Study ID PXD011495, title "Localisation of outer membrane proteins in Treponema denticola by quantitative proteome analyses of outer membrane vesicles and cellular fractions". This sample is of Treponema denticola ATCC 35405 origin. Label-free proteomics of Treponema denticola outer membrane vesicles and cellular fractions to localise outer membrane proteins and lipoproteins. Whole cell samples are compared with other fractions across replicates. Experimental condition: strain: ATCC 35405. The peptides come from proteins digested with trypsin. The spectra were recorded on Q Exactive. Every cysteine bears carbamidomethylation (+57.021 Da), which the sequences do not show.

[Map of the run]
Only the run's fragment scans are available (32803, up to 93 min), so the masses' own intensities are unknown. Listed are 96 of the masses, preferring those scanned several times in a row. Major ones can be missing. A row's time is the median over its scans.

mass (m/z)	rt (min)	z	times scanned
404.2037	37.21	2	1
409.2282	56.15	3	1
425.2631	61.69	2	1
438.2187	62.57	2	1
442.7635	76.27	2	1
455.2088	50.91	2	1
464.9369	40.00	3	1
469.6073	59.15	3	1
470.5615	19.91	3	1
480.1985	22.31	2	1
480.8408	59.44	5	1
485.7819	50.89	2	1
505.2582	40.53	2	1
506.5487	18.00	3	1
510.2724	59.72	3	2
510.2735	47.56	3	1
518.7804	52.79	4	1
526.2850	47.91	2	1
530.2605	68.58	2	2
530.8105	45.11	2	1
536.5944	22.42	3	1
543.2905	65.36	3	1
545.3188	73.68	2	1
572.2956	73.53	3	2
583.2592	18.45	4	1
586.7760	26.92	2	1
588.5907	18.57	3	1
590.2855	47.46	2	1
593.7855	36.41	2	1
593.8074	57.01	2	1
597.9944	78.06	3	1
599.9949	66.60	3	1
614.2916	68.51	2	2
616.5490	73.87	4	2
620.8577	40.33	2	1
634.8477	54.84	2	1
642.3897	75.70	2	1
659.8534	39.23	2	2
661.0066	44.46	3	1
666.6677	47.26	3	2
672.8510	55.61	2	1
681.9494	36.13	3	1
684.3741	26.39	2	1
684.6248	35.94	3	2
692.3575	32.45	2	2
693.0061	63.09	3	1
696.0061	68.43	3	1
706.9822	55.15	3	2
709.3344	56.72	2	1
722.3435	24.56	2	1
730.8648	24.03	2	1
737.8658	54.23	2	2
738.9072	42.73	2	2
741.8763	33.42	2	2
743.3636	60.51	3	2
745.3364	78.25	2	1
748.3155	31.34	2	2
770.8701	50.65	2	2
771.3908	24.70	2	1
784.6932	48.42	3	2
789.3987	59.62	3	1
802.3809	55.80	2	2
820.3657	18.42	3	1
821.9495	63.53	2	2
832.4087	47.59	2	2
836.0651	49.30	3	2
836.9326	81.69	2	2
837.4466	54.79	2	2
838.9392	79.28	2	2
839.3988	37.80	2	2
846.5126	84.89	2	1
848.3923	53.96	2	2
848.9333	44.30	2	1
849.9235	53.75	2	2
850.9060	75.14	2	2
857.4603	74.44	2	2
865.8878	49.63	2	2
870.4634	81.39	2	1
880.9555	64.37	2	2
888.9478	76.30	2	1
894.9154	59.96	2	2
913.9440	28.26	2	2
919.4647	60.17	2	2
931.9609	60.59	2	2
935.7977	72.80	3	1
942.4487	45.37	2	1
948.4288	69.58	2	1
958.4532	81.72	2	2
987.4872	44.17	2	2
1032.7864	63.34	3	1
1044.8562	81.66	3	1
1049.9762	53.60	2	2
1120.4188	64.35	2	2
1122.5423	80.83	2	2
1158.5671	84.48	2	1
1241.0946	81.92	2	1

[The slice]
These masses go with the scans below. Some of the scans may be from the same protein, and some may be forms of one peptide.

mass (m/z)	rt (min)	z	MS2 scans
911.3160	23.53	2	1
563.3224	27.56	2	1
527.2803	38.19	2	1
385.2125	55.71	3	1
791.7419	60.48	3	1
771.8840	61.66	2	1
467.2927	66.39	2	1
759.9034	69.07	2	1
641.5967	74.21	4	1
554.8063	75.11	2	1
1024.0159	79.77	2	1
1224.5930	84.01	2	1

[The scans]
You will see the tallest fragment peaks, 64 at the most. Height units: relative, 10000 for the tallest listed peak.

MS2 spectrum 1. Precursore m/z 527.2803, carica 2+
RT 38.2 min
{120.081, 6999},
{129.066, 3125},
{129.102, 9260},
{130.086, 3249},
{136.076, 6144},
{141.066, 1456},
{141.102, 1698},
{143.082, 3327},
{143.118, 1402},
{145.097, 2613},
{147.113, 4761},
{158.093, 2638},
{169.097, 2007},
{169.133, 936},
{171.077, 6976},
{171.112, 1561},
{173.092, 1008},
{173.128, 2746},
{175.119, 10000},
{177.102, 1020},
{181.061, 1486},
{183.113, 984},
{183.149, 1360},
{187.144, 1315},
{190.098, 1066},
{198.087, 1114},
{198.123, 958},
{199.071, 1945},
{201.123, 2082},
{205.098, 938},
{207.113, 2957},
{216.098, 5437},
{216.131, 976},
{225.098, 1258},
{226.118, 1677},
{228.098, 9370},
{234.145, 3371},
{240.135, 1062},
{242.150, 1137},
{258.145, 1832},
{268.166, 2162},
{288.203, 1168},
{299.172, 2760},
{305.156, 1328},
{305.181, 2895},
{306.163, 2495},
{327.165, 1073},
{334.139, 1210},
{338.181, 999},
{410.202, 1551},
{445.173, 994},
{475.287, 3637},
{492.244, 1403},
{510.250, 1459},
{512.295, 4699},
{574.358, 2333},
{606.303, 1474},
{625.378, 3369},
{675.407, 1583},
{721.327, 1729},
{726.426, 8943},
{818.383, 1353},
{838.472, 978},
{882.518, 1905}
Candidate: TNYTVGIASK - confident
Source protein: FemAB family protein (TDE_1739, Q73LX3)
Ion assignments:
* 147.113 = y1
* 234.145 = y2
* 305.181 = y3
* 475.287 = y5
* 574.358 = y6
* 675.407 = y7
* 838.472 = y8
* 216.098 = b2
* 129.102 = y1-H2O
* 130.086 = y1-NH3
* 216.131 = y2-H2O
* 198.087 = b2-H2O
* 199.071 = b2-NH3
* 240.135 = internal TVG-H2O
* 242.150 = internal GIA
* 258.145 = internal TVG
* 136.076 = Imm-Y

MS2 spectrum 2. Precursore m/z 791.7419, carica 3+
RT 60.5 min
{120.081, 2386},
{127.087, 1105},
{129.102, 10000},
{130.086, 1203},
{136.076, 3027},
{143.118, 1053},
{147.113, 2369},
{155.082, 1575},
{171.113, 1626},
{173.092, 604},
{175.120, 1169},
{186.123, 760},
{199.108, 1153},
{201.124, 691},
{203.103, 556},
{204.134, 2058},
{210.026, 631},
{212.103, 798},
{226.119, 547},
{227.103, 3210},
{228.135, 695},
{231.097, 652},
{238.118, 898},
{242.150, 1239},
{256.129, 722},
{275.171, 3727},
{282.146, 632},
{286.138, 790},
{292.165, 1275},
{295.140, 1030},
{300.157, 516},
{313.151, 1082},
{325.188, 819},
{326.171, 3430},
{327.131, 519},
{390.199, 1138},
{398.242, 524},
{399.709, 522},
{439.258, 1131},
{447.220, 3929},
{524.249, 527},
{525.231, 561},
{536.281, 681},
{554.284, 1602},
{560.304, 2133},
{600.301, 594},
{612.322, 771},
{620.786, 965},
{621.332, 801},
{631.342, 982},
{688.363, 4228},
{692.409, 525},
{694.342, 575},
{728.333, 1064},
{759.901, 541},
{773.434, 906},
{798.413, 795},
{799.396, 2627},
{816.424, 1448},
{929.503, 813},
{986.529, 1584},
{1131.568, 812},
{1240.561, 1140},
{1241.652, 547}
Candidate: unknown

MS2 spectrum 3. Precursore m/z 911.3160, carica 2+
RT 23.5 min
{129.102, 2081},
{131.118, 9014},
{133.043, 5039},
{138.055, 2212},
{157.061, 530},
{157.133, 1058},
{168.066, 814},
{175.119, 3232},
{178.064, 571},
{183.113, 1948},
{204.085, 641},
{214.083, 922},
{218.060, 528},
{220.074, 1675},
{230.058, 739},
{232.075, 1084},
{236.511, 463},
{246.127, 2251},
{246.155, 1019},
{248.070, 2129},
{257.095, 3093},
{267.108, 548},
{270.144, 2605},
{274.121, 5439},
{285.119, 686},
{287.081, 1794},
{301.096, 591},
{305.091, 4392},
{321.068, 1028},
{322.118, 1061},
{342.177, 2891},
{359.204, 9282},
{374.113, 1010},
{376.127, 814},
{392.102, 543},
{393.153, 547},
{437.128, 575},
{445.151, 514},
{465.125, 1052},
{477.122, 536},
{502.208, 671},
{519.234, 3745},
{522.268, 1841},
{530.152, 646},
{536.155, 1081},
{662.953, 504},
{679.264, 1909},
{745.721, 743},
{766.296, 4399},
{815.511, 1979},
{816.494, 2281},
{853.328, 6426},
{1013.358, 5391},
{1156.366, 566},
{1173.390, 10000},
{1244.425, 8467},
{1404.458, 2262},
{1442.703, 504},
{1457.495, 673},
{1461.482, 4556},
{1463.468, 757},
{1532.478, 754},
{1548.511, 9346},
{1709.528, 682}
Candidate: ICSGCACCSSCCPSR - confident
Source protein: 4Fe-4S ferredoxin-type domain-containing protein (TDE_1390, Q73MW6)
Ion assignments:
* 175.119 = y1
* 359.204 = y3
* 519.234 = y4
* 679.264 = y5
* 766.296 = y6
* 853.328 = y7
* 1013.358 = y8
* 1173.390 = y9
* 1244.425 = y10
* 1404.458 = y11
* 1461.482 = y12
* 1548.511 = y13
* 274.121 = b2
* 342.177 = y3-NH3
* 502.208 = y4-NH3
* 1156.366 = y9-NH3
* 246.127 = a2
* 218.060 = internal GC
* 220.074 = internal CS-CO
* 230.058 = internal CS-H2O
* 232.075 = internal CA
* 248.070 = internal CS
* 287.081 = internal CSG-H2O
* 305.091 = internal CSG
* 321.068 = internal CC
* 376.127 = internal SGCA
* 392.102 = internal CAC
* 465.125 = internal CSGC
* 133.043 = Imm-C(cam)

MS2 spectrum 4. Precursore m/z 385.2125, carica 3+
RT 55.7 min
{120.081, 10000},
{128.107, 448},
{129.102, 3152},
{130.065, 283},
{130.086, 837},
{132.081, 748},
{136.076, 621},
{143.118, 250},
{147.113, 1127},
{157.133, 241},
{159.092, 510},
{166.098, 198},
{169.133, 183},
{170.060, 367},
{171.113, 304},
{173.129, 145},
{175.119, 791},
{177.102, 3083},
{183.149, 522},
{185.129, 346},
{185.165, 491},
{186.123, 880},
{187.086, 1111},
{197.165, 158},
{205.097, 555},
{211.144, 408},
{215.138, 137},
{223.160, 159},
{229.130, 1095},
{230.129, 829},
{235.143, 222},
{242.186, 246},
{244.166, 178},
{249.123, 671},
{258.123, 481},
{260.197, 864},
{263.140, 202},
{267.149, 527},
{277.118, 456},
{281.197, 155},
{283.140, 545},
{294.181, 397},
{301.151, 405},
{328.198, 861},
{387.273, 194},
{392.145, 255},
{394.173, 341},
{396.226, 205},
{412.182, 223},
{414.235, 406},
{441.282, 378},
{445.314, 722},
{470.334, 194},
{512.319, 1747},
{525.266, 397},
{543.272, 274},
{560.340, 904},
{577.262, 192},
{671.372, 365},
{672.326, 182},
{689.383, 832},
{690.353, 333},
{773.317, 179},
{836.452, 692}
Candidate: IGFFEDGKLK - confident
Source protein: FemAB family protein (TDE_1739, Q73LX3)
Ion assignments:
* 147.113 = y1
* 260.197 = y2
* 445.314 = y4
* 223.160 = y4²⁺
* 560.340 = y5
* 689.383 = y6
* 836.452 = y7
* 171.113 = b2
* 129.102 = y1-H2O
* 130.086 = y1-NH3
* 242.186 = y2-H2O
* 671.372 = y6-H2O
* 143.118 = a2
* 301.151 = internal DGK
* 392.145 = internal FED
* 414.235 = internal DGKL
* 120.081 = Imm-F

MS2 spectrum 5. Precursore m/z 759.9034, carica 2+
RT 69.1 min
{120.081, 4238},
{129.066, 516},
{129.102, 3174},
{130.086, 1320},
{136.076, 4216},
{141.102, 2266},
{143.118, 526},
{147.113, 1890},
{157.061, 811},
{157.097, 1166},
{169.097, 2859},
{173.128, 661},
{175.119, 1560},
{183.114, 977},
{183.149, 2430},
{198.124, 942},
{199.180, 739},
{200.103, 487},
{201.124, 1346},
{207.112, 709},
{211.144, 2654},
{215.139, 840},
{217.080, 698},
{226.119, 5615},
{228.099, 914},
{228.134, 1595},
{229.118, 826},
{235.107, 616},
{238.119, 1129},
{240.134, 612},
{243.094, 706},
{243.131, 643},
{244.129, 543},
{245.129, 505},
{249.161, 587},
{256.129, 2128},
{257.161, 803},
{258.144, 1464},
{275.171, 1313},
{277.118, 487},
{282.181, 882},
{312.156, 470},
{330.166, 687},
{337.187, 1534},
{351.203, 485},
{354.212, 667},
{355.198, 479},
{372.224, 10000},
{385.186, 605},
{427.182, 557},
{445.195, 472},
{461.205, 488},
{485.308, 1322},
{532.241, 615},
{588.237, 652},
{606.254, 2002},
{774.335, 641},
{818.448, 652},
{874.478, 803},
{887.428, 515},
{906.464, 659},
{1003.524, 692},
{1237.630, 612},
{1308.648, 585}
Candidate: LPASFEGNAFLPQK - confident
Source protein: 4Fe-4S ferredoxin-type domain-containing protein (TDE_1390, Q73MW6)
Ion assignments:
* 147.113 = y1
* 275.171 = y2
* 372.224 = y3
* 485.308 = y4
* 874.478 = y8
* 1003.524 = y9
* 1237.630 = y11
* 1308.648 = y12
* 211.144 = b2
* 282.181 = b3
* 887.428 = b9
* 129.102 = y1-H2O
* 130.086 = y1-NH3
* 257.161 = y2-H2O
* 258.144 = y2-NH3
* 354.212 = y3-H2O
* 355.198 = y3-NH3
* 351.203 = b4-H2O
* 183.149 = a2
* 238.119 = internal PAS-H2O
* 256.129 = internal PAS
* 532.241 = internal PASFE
* 120.081 = Imm-F

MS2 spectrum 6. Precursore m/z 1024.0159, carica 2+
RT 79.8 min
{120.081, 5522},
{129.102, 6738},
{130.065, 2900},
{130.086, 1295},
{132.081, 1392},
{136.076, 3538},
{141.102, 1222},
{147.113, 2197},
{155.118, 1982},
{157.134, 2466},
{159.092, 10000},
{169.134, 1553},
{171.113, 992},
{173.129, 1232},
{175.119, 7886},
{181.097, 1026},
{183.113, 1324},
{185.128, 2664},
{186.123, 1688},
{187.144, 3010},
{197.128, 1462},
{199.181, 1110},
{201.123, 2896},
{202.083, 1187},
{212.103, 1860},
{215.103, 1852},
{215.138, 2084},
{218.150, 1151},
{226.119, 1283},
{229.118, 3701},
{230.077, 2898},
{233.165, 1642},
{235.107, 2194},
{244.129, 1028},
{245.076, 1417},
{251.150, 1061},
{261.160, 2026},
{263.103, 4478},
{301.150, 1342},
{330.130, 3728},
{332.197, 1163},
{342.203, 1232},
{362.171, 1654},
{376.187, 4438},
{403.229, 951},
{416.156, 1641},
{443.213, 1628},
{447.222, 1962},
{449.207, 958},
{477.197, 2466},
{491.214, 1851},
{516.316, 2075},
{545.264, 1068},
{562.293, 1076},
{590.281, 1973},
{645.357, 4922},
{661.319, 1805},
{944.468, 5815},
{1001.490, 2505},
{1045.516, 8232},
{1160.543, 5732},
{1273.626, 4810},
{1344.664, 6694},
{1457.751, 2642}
Candidate: IDVDFLALDTPSDEILDR - confident
Source protein: Hemolysin C (tlyC, Q73NB2)
Ion assignments:
* 175.119 = y1
* 403.229 = y3
* 516.316 = y4
* 645.357 = y5
* 944.468 = y8
* 1045.516 = y9
* 1160.543 = y10
* 1273.626 = y11
* 1344.664 = y12
* 1457.751 = y13
* 229.118 = b2
* 443.213 = b4
* 590.281 = b5
* 201.123 = a2
* 330.130 = internal DVD
* 332.197 = internal FLA
* 342.203 = internal ILD
* 362.171 = internal VDF
* 376.187 = internal DFL
* 447.222 = internal DFLA
* 477.197 = internal DVDF
* 120.081 = Imm-F

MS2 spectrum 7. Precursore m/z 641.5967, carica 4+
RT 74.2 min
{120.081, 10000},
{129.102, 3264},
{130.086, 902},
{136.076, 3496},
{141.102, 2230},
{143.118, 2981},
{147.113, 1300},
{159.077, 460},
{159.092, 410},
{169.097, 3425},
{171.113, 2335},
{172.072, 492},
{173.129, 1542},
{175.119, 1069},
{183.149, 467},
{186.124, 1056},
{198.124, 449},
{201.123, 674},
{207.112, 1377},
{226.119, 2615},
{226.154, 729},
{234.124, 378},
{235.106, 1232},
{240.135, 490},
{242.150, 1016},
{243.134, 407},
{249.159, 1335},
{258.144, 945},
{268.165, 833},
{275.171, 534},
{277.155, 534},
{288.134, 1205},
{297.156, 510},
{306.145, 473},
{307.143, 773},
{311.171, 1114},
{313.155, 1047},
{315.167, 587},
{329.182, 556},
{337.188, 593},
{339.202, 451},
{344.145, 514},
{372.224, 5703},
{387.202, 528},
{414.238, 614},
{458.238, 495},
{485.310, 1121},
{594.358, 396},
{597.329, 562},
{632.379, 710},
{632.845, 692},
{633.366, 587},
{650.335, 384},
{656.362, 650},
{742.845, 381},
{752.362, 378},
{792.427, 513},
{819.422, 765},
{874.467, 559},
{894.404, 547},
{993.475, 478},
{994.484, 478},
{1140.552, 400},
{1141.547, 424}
Candidate: GKEVLEYPKLPASFEGNAFLPQK at M+1 - confident
Source protein: 4Fe-4S ferredoxin-type domain-containing protein (TDE_1390, Q73MW6)
Ion assignments:
* 147.113 = y1
* 275.171 = y2
* 372.224 = y3
* 485.310 = y4
* 632.379 = y5
* 186.124 = b2
* 315.167 = b3
* 414.238 = b4
* 656.362 = b6
* 819.422 = b7
* 129.102 = y1-H2O
* 130.086 = y1-NH3
* 258.144 = y2-NH3
* 169.097 = b2-NH3
* 297.156 = b3-H2O
* 159.077 = internal AS
* 172.072 = internal GN
* 198.124 = internal PQ-CO
* 207.112 = internal SF-CO
* 226.119 = internal PQ
* 226.154 = internal PK
* 235.106 = internal SF
* 243.134 = internal LE
* 288.134 = internal ASF-H2O
* 306.145 = internal ASF
* 339.202 = internal LPQ
* 594.358 = internal PKLPAS
* 120.081 = Imm-F
* 136.076 = Imm-Y

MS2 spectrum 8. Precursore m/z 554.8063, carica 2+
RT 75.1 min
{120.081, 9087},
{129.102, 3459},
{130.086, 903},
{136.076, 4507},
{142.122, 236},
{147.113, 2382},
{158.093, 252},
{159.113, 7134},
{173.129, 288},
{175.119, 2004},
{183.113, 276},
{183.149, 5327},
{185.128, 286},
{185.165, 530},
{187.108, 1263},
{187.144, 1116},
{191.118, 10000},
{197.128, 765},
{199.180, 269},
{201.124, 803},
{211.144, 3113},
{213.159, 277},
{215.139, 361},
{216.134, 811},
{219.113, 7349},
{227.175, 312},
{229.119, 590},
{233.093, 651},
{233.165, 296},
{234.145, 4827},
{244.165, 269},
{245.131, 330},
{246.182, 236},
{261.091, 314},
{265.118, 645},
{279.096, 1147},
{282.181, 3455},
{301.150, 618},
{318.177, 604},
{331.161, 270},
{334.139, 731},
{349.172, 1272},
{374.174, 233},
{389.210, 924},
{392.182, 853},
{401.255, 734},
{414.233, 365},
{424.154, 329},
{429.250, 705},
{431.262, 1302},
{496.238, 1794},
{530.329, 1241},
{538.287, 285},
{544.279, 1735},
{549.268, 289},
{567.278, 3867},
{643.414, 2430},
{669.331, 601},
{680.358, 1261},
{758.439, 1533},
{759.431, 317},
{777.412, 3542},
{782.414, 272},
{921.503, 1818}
Candidate: AFIPIAFDSK - confident
Source protein: 4Fe-4S ferredoxin-type domain-containing protein (TDE_1390, Q73MW6)
Ion assignments:
* 147.113 = y1
* 234.145 = y2
* 349.172 = y3
* 496.238 = y4
* 567.278 = y5
* 680.358 = y6
* 777.412 = y7
* 389.210 = y7²⁺
* 219.113 = b2
* 429.250 = b4
* 129.102 = y1-H2O
* 130.086 = y1-NH3
* 216.134 = y2-H2O
* 331.161 = y3-H2O
* 549.268 = y5-H2O
* 191.118 = a2
* 401.255 = a4
* 183.149 = internal IP-CO
* 185.128 = internal IA
* 211.144 = internal IP
* 282.181 = internal PIA
* 334.139 = internal AFD
* 544.279 = internal PIAFD
* 120.081 = Imm-F

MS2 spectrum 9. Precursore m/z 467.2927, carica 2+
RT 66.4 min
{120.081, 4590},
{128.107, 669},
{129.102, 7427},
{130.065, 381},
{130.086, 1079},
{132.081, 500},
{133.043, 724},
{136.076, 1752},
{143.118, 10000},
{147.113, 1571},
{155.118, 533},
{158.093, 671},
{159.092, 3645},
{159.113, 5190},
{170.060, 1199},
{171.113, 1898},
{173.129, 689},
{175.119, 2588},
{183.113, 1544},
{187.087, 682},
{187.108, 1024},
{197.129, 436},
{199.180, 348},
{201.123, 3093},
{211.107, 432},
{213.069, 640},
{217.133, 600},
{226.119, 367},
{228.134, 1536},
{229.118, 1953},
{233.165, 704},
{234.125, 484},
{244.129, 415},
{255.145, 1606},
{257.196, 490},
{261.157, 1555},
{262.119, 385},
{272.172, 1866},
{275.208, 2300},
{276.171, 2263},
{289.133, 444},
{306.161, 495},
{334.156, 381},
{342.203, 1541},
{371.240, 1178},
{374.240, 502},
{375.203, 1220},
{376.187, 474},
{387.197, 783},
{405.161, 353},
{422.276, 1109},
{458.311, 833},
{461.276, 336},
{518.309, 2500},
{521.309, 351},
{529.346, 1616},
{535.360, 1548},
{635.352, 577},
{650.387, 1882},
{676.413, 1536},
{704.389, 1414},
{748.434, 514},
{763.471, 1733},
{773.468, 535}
Candidate: GIIDLFKK - confident
Source protein: Hemolysin C (tlyC, Q73NB2)
Ion assignments:
* 147.113 = y1
* 275.208 = y2
* 422.276 = y3
* 535.360 = y4
* 650.387 = y5
* 763.471 = y6
* 171.113 = b2
* 129.102 = y1-H2O
* 130.086 = y1-NH3
* 257.196 = y2-H2O
* 143.118 = a2
* 342.203 = internal IID
* 376.187 = internal DLF
* 120.081 = Imm-F

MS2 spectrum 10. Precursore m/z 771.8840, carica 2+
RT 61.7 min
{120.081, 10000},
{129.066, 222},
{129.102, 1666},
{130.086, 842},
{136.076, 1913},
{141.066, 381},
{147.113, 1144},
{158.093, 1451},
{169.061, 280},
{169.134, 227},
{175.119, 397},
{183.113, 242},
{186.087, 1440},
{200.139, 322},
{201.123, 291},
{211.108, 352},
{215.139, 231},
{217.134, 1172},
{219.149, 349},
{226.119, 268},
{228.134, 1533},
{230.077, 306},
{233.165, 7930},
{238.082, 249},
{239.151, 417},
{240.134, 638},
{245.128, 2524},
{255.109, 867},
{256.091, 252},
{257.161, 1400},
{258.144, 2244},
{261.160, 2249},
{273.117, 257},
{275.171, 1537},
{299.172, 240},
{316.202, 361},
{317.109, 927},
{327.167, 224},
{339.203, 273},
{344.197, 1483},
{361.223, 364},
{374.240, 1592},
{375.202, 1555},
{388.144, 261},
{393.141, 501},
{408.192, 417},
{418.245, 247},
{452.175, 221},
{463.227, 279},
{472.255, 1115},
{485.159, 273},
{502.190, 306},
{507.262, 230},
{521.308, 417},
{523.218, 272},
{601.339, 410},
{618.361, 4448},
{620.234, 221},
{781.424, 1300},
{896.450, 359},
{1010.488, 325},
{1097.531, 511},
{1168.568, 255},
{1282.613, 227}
Candidate: FINASNDYPFVQK - confident
Source protein: 4Fe-4S ferredoxin-type domain-containing protein (TDE_1390, Q73MW6)
Ion assignments:
* 147.113 = y1
* 275.171 = y2
* 374.240 = y3
* 521.308 = y4
* 618.361 = y5
* 781.424 = y6
* 896.450 = y7
* 1010.488 = y8
* 1097.531 = y9
* 1168.568 = y10
* 1282.613 = y11
* 261.160 = b2
* 375.202 = b3
* 129.102 = y1-H2O
* 130.086 = y1-NH3
* 257.161 = y2-H2O
* 258.144 = y2-NH3
* 601.339 = y5-NH3
* 233.165 = a2
* 158.093 = internal NA-CO
* 186.087 = internal NA
* 200.139 = internal IN-CO
* 217.134 = internal PF-CO
* 228.134 = internal IN
* 230.077 = internal ND
* 245.128 = internal PF
* 255.109 = internal NAS-H2O
* 273.117 = internal NAS
* 299.172 = internal INA
* 317.109 = internal SND
* 344.197 = internal PFV
* 388.144 = internal ASND
* 393.141 = internal NDY
* 408.192 = internal YPF
* 472.255 = internal PFVQ
* 507.262 = internal YPFV
* 523.218 = internal DYPF
* 120.081 = Imm-F
* 136.076 = Imm-Y

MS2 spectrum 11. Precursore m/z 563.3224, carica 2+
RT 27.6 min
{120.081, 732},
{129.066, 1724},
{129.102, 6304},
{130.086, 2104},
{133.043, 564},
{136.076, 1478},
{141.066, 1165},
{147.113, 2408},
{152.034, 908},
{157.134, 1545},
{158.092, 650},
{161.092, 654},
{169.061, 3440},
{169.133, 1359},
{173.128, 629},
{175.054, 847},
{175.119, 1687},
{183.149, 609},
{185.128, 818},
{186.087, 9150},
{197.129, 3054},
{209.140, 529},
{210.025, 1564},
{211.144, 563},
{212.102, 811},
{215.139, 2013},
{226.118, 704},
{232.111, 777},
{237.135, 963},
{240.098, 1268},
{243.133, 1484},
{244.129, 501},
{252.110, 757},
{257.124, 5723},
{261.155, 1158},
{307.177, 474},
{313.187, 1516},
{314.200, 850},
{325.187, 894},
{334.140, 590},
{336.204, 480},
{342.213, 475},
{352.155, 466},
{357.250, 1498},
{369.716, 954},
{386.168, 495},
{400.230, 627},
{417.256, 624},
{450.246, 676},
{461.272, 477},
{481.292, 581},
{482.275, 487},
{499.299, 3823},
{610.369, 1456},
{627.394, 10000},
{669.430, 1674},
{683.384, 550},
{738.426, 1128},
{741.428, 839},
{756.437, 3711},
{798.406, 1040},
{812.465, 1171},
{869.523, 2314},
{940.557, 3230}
Candidate: GQAIEPLNRK - confident
Source protein: thymidine phosphorylase (pdp, Q73KM6)
Ion assignments:
* 147.113 = y1
* 417.256 = y3
* 627.394 = y5
* 314.200 = y5²⁺
* 756.437 = y6
* 869.523 = y7
* 940.557 = y8
* 186.087 = b2
* 257.124 = b3
* 129.102 = y1-H2O
* 130.086 = y1-NH3
* 400.230 = y3-NH3
* 610.369 = y5-NH3
* 738.426 = y6-H2O
* 369.716 = y6-H2O²⁺
* 169.061 = b2-NH3
* 240.098 = b3-NH3
* 158.092 = a2
* 157.134 = internal AI-CO
* 183.149 = internal PL-CO
* 185.128 = internal AI
* 211.144 = internal PL
* 215.139 = internal IE-CO
* 243.133 = internal IE
* 313.187 = internal QAI
* 325.187 = internal PLN
* 481.292 = internal PLNR

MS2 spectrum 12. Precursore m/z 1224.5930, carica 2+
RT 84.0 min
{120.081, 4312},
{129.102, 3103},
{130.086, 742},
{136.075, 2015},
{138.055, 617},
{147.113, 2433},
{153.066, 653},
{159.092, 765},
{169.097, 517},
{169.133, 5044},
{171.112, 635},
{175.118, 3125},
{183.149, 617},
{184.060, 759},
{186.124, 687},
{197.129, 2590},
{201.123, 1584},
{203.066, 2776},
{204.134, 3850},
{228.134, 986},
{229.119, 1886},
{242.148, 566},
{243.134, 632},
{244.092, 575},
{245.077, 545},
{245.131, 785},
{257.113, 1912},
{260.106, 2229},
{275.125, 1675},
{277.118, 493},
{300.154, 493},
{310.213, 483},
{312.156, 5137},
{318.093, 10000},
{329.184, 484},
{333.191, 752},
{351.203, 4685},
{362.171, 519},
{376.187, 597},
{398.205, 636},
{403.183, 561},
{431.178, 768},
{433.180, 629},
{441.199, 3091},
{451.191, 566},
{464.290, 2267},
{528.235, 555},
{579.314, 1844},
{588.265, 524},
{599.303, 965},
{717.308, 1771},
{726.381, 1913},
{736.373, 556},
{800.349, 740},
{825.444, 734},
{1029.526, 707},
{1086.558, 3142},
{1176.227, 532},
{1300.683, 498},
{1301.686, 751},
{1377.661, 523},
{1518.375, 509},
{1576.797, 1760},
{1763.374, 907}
Candidate: SDDLPVDEFETLGGFVFDLFGK at M+1 - confident
Source protein: Hemolysin C (tlyC, Q73NB2)
Ion assignments:
* 147.113 = y1
* 204.134 = y2
* 351.203 = y3
* 464.290 = y4
* 579.314 = y5
* 726.381 = y6
* 825.444 = y7
* 1029.526 = y9
* 1086.558 = y10
* 1300.683 = y12
* 1576.797 = y14
* 203.066 = b2
* 318.093 = b3
* 431.178 = b4
* 528.235 = b5
* 129.102 = y1-H2O
* 130.086 = y1-NH3
* 186.124 = y2-H2O
* 333.191 = y3-H2O
* 403.183 = a4
* 169.133 = internal PV-CO
* 171.112 = internal LG
* 197.129 = internal PV
* 201.123 = internal DL-CO
* 228.134 = internal LGG
* 229.119 = internal DL
* 245.077 = internal DE
* 277.118 = internal EF
* 310.213 = internal LPV
* 312.156 = internal PVD
* 329.184 = internal TLGG
* 362.171 = internal VFD
* 376.187 = internal FDL
* 441.199 = internal DDLP
* 588.265 = internal PVDEF
* 717.308 = internal PVDEFE
* 120.081 = Imm-F
* 1301.686 = y12 M+1

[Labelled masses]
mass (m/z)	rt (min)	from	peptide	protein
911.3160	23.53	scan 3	ICSGCACCSSCCPSR	4Fe-4S ferredoxin-type domain-containing protein (Q73MW6)
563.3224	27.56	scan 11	GQAIEPLNRK	pdp
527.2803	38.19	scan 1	TNYTVGIASK	FemAB family protein (Q73LX3)
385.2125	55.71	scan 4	IGFFEDGKLK	FemAB family protein (Q73LX3)
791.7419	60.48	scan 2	unknown	-
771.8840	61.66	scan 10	FINASNDYPFVQK	4Fe-4S ferredoxin-type domain-containing protein (Q73MW6)
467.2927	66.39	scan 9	GIIDLFKK	tlyC
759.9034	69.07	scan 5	LPASFEGNAFLPQK	4Fe-4S ferredoxin-type domain-containing protein (Q73MW6)
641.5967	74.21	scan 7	GKEVLEYPKLPASFEGNAFLPQK at M+1	4Fe-4S ferredoxin-type domain-containing protein (Q73MW6)
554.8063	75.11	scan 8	AFIPIAFDSK	4Fe-4S ferredoxin-type domain-containing protein (Q73MW6)
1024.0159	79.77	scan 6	IDVDFLALDTPSDEILDR	tlyC
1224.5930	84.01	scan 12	SDDLPVDEFETLGGFVFDLFGK at M+1	tlyC

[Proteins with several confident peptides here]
- Scans 1 and 4: 2 peptides of FemAB family protein (TDE_1739, Q73LX3). These scans cover residues 42-51 and 64-73 of its 354 residues.
- Scans 3, 5, 7, 8 and 10: 5 peptides of 4Fe-4S ferredoxin-type domain-containing protein (TDE_1390, Q73MW6). These scans cover residues 10-42, 230-242 and 394-408 of its 428 residues.
- Scans 6, 9 and 12: 3 peptides of Hemolysin C (tlyC, Q73NB2). These scans cover residues 2-9, 48-65 and 198-219 of its 258 residues.